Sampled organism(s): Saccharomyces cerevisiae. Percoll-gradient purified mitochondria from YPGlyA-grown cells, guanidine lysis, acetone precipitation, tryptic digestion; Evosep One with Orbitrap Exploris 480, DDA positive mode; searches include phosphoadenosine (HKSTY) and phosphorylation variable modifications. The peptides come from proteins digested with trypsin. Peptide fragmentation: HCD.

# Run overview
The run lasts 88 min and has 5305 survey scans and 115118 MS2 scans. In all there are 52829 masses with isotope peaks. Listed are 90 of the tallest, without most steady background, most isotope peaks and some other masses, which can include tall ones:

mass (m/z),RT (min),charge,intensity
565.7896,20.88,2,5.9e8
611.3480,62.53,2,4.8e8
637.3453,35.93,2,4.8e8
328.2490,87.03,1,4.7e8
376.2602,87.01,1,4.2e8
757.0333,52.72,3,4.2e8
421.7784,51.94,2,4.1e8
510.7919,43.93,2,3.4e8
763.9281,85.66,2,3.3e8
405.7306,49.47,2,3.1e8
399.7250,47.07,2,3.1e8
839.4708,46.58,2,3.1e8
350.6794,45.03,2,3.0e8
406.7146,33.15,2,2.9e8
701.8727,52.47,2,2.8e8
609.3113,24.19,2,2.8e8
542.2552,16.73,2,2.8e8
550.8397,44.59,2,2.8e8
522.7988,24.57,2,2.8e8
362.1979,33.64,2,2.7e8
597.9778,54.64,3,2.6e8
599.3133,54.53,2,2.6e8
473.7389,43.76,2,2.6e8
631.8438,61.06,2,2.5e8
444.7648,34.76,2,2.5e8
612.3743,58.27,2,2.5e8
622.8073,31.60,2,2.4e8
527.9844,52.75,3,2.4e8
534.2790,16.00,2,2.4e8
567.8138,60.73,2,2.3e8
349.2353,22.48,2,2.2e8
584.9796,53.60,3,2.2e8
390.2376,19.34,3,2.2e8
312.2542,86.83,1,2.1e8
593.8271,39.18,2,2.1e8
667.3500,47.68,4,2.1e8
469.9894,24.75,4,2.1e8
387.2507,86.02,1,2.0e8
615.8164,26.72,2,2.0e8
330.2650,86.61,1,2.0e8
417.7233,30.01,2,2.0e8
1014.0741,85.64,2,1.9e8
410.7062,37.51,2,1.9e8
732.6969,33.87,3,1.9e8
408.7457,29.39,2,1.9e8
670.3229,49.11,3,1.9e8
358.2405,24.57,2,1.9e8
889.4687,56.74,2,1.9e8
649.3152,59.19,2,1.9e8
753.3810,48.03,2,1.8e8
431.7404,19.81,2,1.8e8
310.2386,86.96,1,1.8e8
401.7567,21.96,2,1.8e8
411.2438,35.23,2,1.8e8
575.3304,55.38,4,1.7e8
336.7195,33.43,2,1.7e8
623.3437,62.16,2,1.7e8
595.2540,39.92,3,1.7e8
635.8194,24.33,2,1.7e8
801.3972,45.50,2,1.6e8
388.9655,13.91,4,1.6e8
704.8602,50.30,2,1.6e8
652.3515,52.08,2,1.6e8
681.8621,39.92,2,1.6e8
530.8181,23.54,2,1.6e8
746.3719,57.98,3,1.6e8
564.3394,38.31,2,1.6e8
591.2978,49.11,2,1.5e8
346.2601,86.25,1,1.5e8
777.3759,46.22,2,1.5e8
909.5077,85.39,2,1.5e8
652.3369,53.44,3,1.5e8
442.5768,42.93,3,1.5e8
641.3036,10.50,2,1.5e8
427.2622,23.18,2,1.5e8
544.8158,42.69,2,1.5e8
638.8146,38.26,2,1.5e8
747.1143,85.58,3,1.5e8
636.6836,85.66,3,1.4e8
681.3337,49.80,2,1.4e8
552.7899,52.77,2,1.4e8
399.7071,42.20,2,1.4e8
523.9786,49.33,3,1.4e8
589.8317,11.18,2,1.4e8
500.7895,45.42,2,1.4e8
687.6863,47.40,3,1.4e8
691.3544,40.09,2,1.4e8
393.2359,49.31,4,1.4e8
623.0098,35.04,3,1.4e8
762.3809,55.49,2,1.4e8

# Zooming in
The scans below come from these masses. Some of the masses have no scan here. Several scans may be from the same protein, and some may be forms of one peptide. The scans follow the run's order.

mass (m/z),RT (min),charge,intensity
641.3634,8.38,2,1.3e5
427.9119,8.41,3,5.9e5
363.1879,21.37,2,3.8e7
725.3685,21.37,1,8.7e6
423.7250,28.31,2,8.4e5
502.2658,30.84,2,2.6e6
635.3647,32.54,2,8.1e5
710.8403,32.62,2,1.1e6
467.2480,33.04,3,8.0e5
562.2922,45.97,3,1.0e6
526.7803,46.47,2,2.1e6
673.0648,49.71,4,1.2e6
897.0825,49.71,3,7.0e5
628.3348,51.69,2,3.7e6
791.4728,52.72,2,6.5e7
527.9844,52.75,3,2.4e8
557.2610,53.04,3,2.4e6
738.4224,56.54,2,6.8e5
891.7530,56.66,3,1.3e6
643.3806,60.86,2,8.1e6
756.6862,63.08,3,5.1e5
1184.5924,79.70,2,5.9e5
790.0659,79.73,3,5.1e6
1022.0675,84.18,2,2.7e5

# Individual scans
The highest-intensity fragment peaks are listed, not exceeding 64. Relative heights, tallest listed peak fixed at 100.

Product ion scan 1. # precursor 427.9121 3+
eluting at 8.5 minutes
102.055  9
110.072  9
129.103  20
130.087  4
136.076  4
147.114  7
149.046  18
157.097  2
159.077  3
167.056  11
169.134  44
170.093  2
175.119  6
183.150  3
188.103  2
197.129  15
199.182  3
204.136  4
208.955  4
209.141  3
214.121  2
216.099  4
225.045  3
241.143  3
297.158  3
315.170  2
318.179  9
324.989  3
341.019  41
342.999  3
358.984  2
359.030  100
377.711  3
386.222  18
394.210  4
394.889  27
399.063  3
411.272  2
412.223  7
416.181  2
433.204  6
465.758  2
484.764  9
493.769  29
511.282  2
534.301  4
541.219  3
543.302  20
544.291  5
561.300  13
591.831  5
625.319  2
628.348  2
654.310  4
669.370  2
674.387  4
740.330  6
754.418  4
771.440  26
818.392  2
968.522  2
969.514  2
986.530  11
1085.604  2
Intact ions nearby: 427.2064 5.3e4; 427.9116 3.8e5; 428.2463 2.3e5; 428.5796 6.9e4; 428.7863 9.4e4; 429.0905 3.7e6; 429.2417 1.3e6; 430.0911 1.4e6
Peaks accounted for: y1 147.11 | y2 204.14 | y3 318.18 | y4 433.20 | y5 561.30 | y6 674.39 | y7 771.44 | y7++ 386.22 | y10 986.53 | y10++ 493.77 | y11 1085.60 | y11++ 543.30 | y12++ 591.83 | y12+++ 394.89 | b2 197.13 | b6 511.28 | y1-H2O 129.10 | y1-NH3 130.09 | y4-NH3 416.18 | y7-NH3 754.42 | y7-NH3++ 377.71 | y10-H2O 968.52 | y10-NH3 969.51 | y10-H2O++ 484.76 | y11-H2O++ 534.30 | a2 169.13 | int(VG) 157.10 | int(GT) 159.08 | int(VGG) 214.12 | int(GGT) 216.10 | int(VGGT) 315.17 | int(PVGGT) 412.22
Proposed sequence: VPVGGTPIKDNGK (99%)
Protein: Protein SCO1, mitochondrial (SCO1, P23833)

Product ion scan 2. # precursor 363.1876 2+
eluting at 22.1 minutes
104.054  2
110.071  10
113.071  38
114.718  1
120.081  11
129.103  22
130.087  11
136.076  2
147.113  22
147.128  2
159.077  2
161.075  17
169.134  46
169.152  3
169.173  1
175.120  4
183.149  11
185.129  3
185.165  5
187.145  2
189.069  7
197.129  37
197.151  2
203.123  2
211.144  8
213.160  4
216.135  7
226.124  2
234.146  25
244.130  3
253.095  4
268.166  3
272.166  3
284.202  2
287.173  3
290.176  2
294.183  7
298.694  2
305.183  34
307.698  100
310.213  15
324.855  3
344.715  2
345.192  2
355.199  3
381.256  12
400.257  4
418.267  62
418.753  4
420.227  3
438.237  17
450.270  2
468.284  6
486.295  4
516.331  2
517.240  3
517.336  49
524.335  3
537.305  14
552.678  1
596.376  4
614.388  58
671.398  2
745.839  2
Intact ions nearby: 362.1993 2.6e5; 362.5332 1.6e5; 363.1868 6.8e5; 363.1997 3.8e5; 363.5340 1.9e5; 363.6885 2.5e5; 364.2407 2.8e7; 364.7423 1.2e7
Peaks accounted for: y1 147.11 | y2 294.18 | y4 438.24 | y5 537.31 | b2 189.07 | y1-H2O 129.10 | y1-NH3 130.09 | y4-H2O 420.23 | a2 161.08 | immonium M 104.05 | immonium F 120.08
Proposed sequence: GMVGSFK (90%)
Protein: Mitochondrial phosphate carrier protein (MIR1, P23641)

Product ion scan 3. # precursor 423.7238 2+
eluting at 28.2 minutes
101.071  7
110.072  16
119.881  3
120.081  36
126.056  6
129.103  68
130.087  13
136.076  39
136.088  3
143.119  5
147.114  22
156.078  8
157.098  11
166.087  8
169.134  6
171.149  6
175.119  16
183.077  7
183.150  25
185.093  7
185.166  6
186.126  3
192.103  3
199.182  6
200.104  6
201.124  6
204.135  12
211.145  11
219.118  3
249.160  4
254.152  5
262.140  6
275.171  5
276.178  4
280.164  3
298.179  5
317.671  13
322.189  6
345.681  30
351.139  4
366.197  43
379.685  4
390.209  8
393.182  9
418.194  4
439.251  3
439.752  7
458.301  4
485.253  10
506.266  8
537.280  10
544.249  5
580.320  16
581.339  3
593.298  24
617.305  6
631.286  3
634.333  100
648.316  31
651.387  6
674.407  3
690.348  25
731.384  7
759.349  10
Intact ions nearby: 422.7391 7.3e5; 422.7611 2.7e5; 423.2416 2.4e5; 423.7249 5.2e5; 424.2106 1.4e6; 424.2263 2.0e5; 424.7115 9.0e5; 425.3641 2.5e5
Peaks accounted for: y1 147.11 | y2 262.14 | y3 393.18 | y4 506.27 | y5 593.30 | y6 690.35 | y6++ 345.68 | b2 157.10 | b3 254.15 | y1-NH3 130.09 | a2 129.10 | int(PSL-H2O) 280.16 | int(PSL) 298.18 | int(PSLMD) 544.25
Proposed sequence: GVPSLMDK (99%)
Protein: Fumarate reductase 2 (OSM1, P21375)

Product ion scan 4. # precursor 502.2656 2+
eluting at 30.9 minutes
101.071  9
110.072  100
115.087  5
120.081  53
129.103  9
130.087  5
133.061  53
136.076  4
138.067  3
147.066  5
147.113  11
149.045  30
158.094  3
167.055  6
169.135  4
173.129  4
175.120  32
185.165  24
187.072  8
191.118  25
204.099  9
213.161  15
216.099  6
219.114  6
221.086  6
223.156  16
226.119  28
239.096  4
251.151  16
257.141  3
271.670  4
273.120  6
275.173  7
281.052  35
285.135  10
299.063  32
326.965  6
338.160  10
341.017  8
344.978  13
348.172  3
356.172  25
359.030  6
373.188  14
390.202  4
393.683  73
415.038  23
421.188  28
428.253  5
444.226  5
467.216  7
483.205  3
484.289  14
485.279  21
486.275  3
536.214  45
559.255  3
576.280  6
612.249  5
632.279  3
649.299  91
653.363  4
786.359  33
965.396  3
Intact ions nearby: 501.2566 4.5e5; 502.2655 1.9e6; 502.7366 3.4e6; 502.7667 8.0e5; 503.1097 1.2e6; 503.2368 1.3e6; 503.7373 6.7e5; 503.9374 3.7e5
Peaks accounted for: y1 133.06 | y2 204.10 | y5 576.28 | b2 213.16 | b4 428.25 | b6 653.36 | y2-NH3 187.07 | y5-NH3 559.26 | a2 185.17 | immonium Q 101.07 | immonium F 120.08
Proposed sequence: LVSQPQFAN (75%); another sequence or form (25%)
Protein: Mitochondrial phosphate carrier protein (MIR1, P23641), if the peptide is right

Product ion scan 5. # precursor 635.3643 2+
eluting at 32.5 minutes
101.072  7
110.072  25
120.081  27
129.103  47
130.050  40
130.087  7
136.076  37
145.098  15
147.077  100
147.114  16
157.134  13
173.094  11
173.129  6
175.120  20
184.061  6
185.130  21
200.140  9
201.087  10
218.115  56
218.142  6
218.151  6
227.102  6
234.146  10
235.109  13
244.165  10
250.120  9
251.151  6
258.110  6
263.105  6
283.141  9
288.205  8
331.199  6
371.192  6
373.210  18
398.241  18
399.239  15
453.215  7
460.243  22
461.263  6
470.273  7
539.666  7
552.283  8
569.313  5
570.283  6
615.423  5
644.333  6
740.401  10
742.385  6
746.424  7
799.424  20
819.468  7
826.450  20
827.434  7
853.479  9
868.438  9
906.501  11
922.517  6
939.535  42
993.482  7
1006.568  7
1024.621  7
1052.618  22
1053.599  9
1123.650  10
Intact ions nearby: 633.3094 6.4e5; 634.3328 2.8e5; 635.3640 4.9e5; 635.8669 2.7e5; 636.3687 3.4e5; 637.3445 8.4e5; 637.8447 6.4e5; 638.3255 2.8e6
Peaks accounted for: y1 147.08 | y2 218.12 | y3 331.20 | b2 200.14 | b6 569.31 | b9 826.45 | b10 939.54 | b10++ 470.27 | b11 1052.62 | b12 1123.65 | y1-NH3 130.05 | y2-NH3 201.09 | b6-NH3 552.28 | b10-NH3 922.52 | b10-H2O++ 461.26 | a11 1024.62 | int(PGQ) 283.14 | immonium Q 101.07
Proposed sequence: KAPGQSTVGLLAQ (99%)
Protein: Mitochondrial phosphate carrier protein (MIR1, P23641)

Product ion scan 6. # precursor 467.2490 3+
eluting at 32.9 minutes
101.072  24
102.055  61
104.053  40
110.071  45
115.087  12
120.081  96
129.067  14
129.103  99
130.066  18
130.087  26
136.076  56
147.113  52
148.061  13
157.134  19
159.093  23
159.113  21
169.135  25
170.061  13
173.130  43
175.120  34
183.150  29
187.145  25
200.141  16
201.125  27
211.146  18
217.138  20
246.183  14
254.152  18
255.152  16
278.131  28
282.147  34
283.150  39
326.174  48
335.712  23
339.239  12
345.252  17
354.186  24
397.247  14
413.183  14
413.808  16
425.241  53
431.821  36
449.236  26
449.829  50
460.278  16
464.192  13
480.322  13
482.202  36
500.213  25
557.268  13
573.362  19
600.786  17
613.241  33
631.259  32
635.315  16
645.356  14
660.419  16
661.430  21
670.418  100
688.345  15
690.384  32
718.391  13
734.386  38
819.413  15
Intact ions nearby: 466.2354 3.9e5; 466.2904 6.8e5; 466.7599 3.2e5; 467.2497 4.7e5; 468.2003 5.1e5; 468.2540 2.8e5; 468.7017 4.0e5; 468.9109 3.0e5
Peaks accounted for: y1 147.11 | y2 246.18 | y3 345.25 | y3++ 173.13 | y4 460.28 | y5 573.36 | y6 670.42 | y6++ 335.71 | b4 413.18 | b5 500.21 | b6 631.26 | y1-H2O 129.10 | y1-NH3 130.09 | b5-H2O 482.20 | b6-H2O 613.24 | int(PID) 326.17 | int(VPID) 425.24 | immonium M 104.05 | immonium H 110.07
Proposed sequence: STHSSMVPIDVVK (99%)
Protein: Mitochondrial phosphate carrier protein (MIR1, P23641)

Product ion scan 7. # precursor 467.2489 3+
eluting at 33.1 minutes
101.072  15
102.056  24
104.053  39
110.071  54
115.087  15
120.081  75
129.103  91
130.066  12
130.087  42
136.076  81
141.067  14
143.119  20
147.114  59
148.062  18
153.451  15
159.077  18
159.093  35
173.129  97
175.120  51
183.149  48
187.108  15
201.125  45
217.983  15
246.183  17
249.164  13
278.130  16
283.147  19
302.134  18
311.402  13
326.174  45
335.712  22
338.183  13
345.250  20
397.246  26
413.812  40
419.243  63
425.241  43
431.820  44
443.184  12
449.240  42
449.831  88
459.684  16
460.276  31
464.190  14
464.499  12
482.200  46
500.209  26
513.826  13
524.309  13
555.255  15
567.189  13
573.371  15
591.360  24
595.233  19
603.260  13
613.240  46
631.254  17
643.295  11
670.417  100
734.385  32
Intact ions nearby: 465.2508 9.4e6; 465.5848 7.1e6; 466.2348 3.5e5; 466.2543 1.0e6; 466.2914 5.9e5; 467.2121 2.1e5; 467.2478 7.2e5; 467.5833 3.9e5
Same precursor as scan 6 and at about the same time. The peaks in common include that scan's y1, y2, y3, y3++, y4, y5, y6 and y6++.
Peaks accounted for: y1 147.11 | y2 246.18 | y3 345.25 | y3++ 173.13 | y4 460.28 | y5 573.37 | y6 670.42 | y6++ 335.71 | b5 500.21 | b6 631.25 | y1-H2O 129.10 | y1-NH3 130.09 | b5-H2O 482.20 | b6-H2O 613.24 | a6 603.26 | int(PID) 326.17 | int(VPID) 425.24 | int(PIDVV) 524.31 | immonium M 104.05 | immonium H 110.07
Proposed sequence: STHSSMVPIDVVK (99%)
Protein: Mitochondrial phosphate carrier protein (MIR1, P23641)

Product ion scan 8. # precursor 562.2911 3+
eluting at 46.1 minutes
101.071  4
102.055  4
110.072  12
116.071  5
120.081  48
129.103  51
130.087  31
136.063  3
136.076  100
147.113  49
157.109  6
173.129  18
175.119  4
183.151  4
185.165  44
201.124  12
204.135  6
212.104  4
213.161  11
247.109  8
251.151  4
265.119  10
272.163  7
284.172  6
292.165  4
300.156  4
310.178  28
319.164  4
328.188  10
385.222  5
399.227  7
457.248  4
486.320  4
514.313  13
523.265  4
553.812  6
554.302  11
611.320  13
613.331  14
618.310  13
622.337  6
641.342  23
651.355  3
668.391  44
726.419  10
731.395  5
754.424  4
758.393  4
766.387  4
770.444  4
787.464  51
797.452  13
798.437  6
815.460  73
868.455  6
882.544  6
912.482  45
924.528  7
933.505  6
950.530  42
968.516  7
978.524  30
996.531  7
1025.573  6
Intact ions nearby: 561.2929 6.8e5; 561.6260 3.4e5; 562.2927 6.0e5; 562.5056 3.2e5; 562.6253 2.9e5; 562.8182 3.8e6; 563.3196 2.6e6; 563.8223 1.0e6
Peaks accounted for: y1 147.11 | y2 204.14 | y3 319.16 | y6 618.31 | y7 731.40 | y8 868.46 | y1-H2O 129.10 | y1-NH3 130.09 | a1 102.06 | a2 265.12 | int(PTT) 300.16 | immonium H 110.07 | immonium Y 136.08
Proposed sequence: EYSPNLIHLPTTN[+0.9840]GK (70%); another sequence or form (30%)
Protein: Fumarate reductase 2 (OSM1, P21375), if the peptide is right

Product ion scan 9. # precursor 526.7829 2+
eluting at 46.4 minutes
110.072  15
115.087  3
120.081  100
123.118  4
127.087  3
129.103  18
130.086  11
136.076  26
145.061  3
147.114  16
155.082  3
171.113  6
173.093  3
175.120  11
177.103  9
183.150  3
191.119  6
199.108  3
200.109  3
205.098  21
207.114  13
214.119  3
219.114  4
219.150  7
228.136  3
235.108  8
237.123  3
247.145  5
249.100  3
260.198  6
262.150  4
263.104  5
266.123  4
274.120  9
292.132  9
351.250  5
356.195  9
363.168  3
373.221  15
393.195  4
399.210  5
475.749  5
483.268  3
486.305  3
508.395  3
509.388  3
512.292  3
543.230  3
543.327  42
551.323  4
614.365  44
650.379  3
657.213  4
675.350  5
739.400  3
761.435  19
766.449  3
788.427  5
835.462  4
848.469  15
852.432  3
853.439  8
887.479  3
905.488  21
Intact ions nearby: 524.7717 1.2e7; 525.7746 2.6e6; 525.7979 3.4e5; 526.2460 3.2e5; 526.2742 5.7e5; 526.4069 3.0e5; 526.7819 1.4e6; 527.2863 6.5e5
Peaks accounted for: y1 175.12 | y3 373.22 | y4 486.31 | y5 543.33 | y6 614.37 | y7 761.44 | y8 848.47 | y9 905.49 | b2 205.10 | b3 292.13 | y3-NH3 356.20 | y9-H2O 887.48 | b3-H2O 274.12 | a2 177.10 | int(GS) 145.06 | int(GL) 171.11 | int(FA-CO) 191.12 | int(PT) 199.11 | int(SF-CO) 207.11 | int(FA) 219.11 | int(SF) 235.11 | int(GSFA) 363.17 | immonium F 120.08
Proposed sequence: FGSFAGLPTR (99%)
Protein: Mitochondrial phosphate carrier protein (MIR1, P23641)

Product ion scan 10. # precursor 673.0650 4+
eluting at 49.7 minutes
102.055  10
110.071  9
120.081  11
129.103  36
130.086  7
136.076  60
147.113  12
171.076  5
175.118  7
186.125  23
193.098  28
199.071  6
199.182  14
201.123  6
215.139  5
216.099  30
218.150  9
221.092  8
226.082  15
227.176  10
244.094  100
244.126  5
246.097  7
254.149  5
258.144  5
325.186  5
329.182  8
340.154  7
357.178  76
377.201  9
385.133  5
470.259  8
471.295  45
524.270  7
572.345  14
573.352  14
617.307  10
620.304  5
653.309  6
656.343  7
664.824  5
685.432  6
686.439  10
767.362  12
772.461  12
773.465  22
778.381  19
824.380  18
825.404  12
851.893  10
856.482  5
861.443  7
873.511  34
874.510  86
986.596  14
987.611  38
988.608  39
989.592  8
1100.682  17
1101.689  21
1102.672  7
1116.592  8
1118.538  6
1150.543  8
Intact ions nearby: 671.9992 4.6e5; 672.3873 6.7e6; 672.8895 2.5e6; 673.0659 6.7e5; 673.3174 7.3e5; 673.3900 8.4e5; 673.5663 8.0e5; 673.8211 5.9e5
Peaks accounted for: y1 147.11 | y3 377.20 | y4 524.27 | y5 653.31 | y6 767.36 | y7 824.38 | b2 221.09 | b13++ 656.34 | b15++ 778.38 | b16++ 851.89 | y1-H2O 129.10 | y1-NH3 130.09 | y2-H2O 258.14 | a2 193.10 | int(LGGP) 325.19 | immonium E 102.06 | immonium H 110.07 | immonium F 120.08 | immonium Y 136.08
Proposed sequence: GYGKPSLGGPFHLEDM[+15.9949]YGNEFTEK (90%)
Protein: Protein SCO1, mitochondrial (SCO1, P23833)

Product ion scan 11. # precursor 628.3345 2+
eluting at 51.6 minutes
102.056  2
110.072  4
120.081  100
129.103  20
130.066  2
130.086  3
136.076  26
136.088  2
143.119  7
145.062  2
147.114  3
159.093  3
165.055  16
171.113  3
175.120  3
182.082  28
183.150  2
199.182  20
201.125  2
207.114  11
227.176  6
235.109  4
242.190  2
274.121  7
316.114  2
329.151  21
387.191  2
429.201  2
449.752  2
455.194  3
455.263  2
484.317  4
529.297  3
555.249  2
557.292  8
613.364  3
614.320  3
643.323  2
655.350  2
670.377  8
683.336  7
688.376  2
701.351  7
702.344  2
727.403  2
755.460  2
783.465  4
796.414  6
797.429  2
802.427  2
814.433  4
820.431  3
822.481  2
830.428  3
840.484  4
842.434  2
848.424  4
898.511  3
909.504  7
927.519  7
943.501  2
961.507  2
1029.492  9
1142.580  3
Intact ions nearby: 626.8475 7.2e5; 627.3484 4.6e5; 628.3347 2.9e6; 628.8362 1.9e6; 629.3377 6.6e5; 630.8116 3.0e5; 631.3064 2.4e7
Peaks accounted for: y1 182.08 | y2 329.15 | y9 1029.49 | y10 1142.58 | b2 227.18 | b4 484.32 | b5 613.36 | b6 670.38 | b7 783.47 | b8 840.48 | b9 927.52 | y4-H2O 455.19 | b8-H2O 822.48 | b9-H2O 909.50 | a2 199.18 | int(GI-CO) 143.12 | int(GS) 145.06 | int(GI) 171.11 | int(SF-CO) 207.11 | int(SF) 235.11 | int(EEG) 316.11 | int(KEE) 387.19 | int(EEGI) 429.20 | immonium E 102.06 | immonium F 120.08 | immonium Y 136.08
Proposed sequence: ILKEEGIGSFY (99%)
Protein: Mitochondrial phosphate carrier protein (MIR1, P23641)

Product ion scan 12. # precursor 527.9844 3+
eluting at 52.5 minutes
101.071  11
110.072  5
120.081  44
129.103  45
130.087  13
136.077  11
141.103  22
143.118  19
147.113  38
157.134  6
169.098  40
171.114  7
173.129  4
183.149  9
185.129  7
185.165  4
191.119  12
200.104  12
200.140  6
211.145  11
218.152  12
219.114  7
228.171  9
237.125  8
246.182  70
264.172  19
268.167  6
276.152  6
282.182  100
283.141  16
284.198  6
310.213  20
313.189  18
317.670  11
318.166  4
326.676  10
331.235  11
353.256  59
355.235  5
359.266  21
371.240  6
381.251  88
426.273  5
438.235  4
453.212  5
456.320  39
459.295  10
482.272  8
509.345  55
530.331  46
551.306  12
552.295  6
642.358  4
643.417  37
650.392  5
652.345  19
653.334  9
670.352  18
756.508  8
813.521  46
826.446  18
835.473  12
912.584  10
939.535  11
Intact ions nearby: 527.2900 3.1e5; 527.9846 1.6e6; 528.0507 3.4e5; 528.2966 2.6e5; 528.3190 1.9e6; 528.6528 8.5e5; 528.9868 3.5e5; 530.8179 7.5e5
Compared with scan 5, the neutral mass is about 312.22 Da heavier. Shared peaks include scan 5's b2, b9 and b10. Shifted by that mass: that scan's y1 to 459.30 (y4 here), y2 to 530.33 (y5 here), y3 to 643.42 (y6 here).
Peaks accounted for: y1 147.11 | y2 218.15 | y3 331.24 | y4 459.30 | y5 530.33 | y6 643.42 | y7 756.51 | y8 813.52 | y9 912.58 | b2 200.14 | b5 482.27 | b7 670.35 | b9 826.45 | b10 939.54 | y1-H2O 129.10 | y1-NH3 130.09 | b4-NH3++ 169.10 | b6-H2O++ 276.15 | b7-H2O 652.35 | b7-NH3 653.33 | b7-H2O++ 326.68 | a7 642.36 | int(PGQ) 283.14 | int(GLL) 284.20 | int(LAQ) 313.19 | int(GLLA) 355.24 | int(LLAQ) 426.27 | immonium Q 101.07
Proposed sequence: KAPGQSTVGLLAQLAK (99%)
Protein: Mitochondrial phosphate carrier protein (MIR1, P23641)

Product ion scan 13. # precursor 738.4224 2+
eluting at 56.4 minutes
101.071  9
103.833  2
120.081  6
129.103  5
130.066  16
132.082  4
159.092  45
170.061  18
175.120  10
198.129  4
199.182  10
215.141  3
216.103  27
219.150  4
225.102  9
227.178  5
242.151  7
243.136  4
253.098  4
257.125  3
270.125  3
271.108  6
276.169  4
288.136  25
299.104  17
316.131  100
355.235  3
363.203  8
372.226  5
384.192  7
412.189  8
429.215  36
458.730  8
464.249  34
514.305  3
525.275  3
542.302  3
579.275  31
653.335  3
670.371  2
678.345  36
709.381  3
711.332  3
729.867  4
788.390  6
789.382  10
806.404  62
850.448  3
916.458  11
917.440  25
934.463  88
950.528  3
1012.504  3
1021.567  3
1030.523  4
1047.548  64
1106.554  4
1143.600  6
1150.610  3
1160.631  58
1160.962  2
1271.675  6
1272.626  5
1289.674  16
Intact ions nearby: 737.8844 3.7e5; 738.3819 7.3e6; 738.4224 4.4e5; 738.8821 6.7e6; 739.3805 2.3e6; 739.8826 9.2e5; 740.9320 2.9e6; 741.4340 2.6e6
Peaks accounted for: y1 175.12 | y7 709.38 | y9 950.53 | y10 1021.57 | immonium Q 101.07
Proposed sequence: LDLLAQLGGHSVPR (90%)
Protein: Fumarate reductase 2 (OSM1, P21375)
Probable second peptide in the scan: WELLQQVDTSTR (2+), giving y2 276.17 | b2 316.13 | b3 429.22 | y4 464.25 | b4 542.30 | y5 579.28 | y6 678.35 | y7 806.40 | y8 934.46 | b8 1012.50 | y9 1047.55 | y10 1160.63 | y11 1289.67

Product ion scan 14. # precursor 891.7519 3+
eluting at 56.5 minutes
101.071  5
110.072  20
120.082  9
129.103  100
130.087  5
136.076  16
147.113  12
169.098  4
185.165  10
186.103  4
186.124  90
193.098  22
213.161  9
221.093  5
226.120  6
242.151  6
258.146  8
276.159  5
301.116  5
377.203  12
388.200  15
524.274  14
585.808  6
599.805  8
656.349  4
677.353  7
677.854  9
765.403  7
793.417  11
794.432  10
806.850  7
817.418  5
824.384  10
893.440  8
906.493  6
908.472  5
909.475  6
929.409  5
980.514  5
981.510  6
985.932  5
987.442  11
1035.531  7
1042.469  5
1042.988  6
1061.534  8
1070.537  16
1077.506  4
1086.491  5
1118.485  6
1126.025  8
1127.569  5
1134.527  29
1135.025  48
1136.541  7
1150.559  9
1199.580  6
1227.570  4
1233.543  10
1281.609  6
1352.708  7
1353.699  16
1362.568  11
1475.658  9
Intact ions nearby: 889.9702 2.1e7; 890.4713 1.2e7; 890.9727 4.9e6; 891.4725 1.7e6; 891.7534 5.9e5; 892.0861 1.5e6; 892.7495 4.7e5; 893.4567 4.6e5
Relative to scan 10, the neutral mass is about 16.00 Da lighter. Recurring here: scan 10's b2, b13++, y1, y3, y4 and y7.
Peaks accounted for: y1 147.11 | y2 276.16 | y3 377.20 | y4 524.27 | y7 824.38 | y8 987.44 | y9 1118.49 | y11 1362.57 | y12 1475.66 | y13++ 806.85 | y17++ 985.93 | y18++ 1042.47 | y20++ 1134.53 | b2 221.09 | b9 817.42 | b11 1061.53 | b12++ 599.81 | b13++ 656.35 | y1-H2O 129.10 | y1-NH3 130.09 | y2-H2O 258.15 | y20-NH3++ 1126.03 | b4-H2O 388.20 | a2 193.10 | int(GNE) 301.12 | immonium H 110.07 | immonium F 120.08 | immonium Y 136.08 | y20++ M+1 1135.03
Proposed sequence: GYGKPSLGGPFHLEDMYGNEFTEK (99%)
Protein: Protein SCO1, mitochondrial (SCO1, P23833)

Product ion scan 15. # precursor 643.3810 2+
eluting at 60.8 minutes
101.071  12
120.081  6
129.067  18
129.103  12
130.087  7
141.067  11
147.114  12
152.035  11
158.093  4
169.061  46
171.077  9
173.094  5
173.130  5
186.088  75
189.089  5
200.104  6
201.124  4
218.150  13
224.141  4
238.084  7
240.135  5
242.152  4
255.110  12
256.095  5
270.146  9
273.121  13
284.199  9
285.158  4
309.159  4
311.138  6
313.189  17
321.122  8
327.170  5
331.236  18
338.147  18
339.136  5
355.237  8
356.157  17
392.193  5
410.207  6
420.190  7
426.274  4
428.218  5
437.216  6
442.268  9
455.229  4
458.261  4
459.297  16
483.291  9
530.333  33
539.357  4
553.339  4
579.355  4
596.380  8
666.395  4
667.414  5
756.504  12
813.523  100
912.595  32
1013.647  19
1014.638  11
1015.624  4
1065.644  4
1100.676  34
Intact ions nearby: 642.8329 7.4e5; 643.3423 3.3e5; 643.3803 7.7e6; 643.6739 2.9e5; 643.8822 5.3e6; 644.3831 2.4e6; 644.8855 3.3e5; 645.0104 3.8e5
Against scan 12, this peptide measures about 296.18 Da lighter. The peaks in common include scan 12's y1, y2, y3, y4, y5, y7, y8 and y9. Shifted by that mass: that scan's b5 to 186.09 (b2 here).
Peaks accounted for: y1 147.11 | y2 218.15 | y3 331.24 | y4 459.30 | y5 530.33 | y7 756.50 | y8 813.52 | y9 912.60 | y10 1013.65 | y11 1100.68 | b2 186.09 | b3 273.12 | y1-H2O 129.10 | y1-NH3 130.09 | y2-NH3 201.12 | y4-NH3 442.27 | b2-NH3 169.06 | b3-H2O 255.11 | b3-NH3 256.10 | b4-H2O 356.16 | b5-H2O 455.23 | a2 158.09 | int(ST-H2O) 171.08 | int(ST) 189.09 | int(AQ) 200.10 | int(QL) 242.15 | int(GLL) 284.20 | int(LAQ) 313.19 | int(GLLA) 355.24 | int(LLAQ) 426.27 | immonium Q 101.07
Proposed sequence: GQSTVGLLAQLAK (99%)
Protein: Mitochondrial phosphate carrier protein (MIR1, P23641)

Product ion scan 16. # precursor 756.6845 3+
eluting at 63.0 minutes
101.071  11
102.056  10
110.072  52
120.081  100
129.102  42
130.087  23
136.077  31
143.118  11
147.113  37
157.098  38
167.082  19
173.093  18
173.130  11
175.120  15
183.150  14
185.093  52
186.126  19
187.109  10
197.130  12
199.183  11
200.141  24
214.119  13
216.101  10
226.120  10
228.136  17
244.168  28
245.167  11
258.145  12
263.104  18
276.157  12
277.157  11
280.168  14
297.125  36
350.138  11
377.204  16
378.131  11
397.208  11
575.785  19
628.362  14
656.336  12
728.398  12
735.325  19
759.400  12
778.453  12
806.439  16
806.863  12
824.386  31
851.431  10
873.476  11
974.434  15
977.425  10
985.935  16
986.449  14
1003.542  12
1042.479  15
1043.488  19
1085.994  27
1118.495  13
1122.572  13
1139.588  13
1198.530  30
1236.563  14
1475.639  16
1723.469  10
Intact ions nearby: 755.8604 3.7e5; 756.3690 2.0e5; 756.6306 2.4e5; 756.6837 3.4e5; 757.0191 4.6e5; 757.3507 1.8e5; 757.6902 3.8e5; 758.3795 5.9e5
Against scan 14, the neutral mass is about 405.20 Da lighter. Shared peaks include that scan's y2, y3, y7, y9, y12, y13++, y17++ and y18++. Shifted by that mass, divided by the ion's charge: scan 14's b11 to 656.34 (b7 here), b12++ to 397.21 (b8++ here).
Peaks accounted for: y1 147.11 | y2 276.16 | y3 377.20 | y7 824.39 | y9 1118.50 | y12 1475.64 | y13++ 806.86 | y17++ 985.94 | y18++ 1042.48 | y19++ 1085.99 | b2 185.09 | b7 656.34 | b8++ 397.21 | b11++ 575.79 | y1-H2O 129.10 | y1-NH3 130.09 | y2-H2O 258.15 | y17-NH3++ 977.43 | b2-H2O 167.08 | b3-H2O 280.17 | a2 157.10 | int(LGG) 228.14 | immonium E 102.06 | immonium H 110.07 | immonium F 120.08 | immonium Y 136.08
Proposed sequence: PSLGGPFHLEDMYGNEFTEK (99%)
Protein: Protein SCO1, mitochondrial (SCO1, P23833)

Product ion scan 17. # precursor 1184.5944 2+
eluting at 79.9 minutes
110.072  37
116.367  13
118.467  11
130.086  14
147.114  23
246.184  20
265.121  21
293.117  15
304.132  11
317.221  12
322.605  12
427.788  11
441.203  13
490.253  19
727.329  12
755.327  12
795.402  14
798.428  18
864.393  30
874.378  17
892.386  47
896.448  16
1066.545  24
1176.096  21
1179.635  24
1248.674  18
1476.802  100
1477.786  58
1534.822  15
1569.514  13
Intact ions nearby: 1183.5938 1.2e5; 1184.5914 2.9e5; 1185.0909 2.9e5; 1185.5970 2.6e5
Peaks accounted for: y1 147.11 | y2 246.18 | y4 490.25 | y7 795.40 | y8 896.45 | y10 1066.55 | y11 1179.64 | y14 1476.80 | b2 293.12 | b6 755.33 | b7 892.39 | y1-NH3 130.09 | y15-H2O++ 798.43 | b7-H2O 874.38 | a2 265.12 | a6 727.33 | a7 864.39 | p-NH3++ 1176.10 | immonium H 110.07
Proposed sequence: EYLSDFHPSILGLTGTFDEVK (99%)
Protein: Protein SCO1, mitochondrial (SCO1, P23833)

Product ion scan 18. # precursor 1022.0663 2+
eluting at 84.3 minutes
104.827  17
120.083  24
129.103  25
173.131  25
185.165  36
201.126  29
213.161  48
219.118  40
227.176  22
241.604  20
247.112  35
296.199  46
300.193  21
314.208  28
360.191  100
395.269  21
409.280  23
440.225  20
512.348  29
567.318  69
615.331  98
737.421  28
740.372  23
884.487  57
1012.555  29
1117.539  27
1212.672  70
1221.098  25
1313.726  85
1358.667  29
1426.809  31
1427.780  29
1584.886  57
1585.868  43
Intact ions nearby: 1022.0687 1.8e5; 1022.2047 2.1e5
Peaks accounted for: y5 567.32 | y7 737.42 | y8 884.49 | y9 1012.56 | y11 1212.67 | y12 1313.73 | y13 1426.81 | y15 1584.89 | b2 213.16 | b3 360.19 | y1-H2O 129.10 | b3-CH4SO 296.20 | b4-CH4SO 395.27 | a2 185.17 | int(SL-CO) 173.13 | int(SL) 201.13 | int(VM[+15.9949]-CO) 219.12 | int(VM[+15.9949]) 247.11 | immonium F 120.08
Proposed sequence: LVM[+15.9949]VGTLTSLQFGIYGSLK (99%)
Protein: Mitochondrial phosphate carrier protein (MIR1, P23641)

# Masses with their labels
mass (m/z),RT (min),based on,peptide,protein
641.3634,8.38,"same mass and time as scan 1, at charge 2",VPVGGTPIKDNGK,SCO1
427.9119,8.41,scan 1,VPVGGTPIKDNGK,SCO1
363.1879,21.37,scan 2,GMVGSFK,MIR1
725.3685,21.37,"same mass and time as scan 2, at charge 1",GMVGSFK,MIR1
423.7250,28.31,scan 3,GVPSLMDK,OSM1
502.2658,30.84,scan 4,LVSQPQFAN (uncertain),"MIR1, if the peptide is right"
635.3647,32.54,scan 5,KAPGQSTVGLLAQ,MIR1
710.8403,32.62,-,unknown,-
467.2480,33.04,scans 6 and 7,STHSSMVPIDVVK,MIR1
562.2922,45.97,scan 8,EYSPNLIHLPTTN[+0.9840]GK (uncertain),"OSM1, if the peptide is right"
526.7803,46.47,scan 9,FGSFAGLPTR,MIR1
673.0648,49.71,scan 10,GYGKPSLGGPFHLEDM[+15.9949]YGNEFTEK,SCO1
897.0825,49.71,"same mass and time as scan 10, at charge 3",GYGKPSLGGPFHLEDM[+15.9949]YGNEFTEK,SCO1
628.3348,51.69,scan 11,ILKEEGIGSFY,MIR1
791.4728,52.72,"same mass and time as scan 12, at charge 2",KAPGQSTVGLLAQLAK,MIR1
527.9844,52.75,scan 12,KAPGQSTVGLLAQLAK,MIR1
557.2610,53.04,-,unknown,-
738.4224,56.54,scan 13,LDLLAQLGGHSVPR,OSM1
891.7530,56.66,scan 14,GYGKPSLGGPFHLEDMYGNEFTEK,SCO1
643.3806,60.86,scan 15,GQSTVGLLAQLAK,MIR1
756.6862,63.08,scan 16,PSLGGPFHLEDMYGNEFTEK,SCO1
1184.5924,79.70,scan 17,EYLSDFHPSILGLTGTFDEVK,SCO1
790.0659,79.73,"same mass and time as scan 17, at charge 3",EYLSDFHPSILGLTGTFDEVK,SCO1
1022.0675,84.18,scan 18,LVM[+15.9949]VGTLTSLQFGIYGSLK,MIR1

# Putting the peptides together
- Scans 1, 10, 14, 16 and 17: 4 peptides of Protein SCO1, mitochondrial (SCO1, P23833). These scans cover residues 51-63, 109-132 and 193-213 of its 295 residues.
- Scans 2, 5, 6, 7, 9, 11, 12, 15 and 18: 8 peptides of Mitochondrial phosphate carrier protein (MIR1, P23641). These scans cover residues 30-42, 55-61, 160-170, 247-262 and 267-295 of its 311 residues. Scan 4 may belong here too.
- Scans 3 and 13: 2 peptides of Fumarate reductase 2 (OSM1, P21375). These scans cover residues 113-120 and 140-153 of its 501 residues. Scan 8 may belong here too.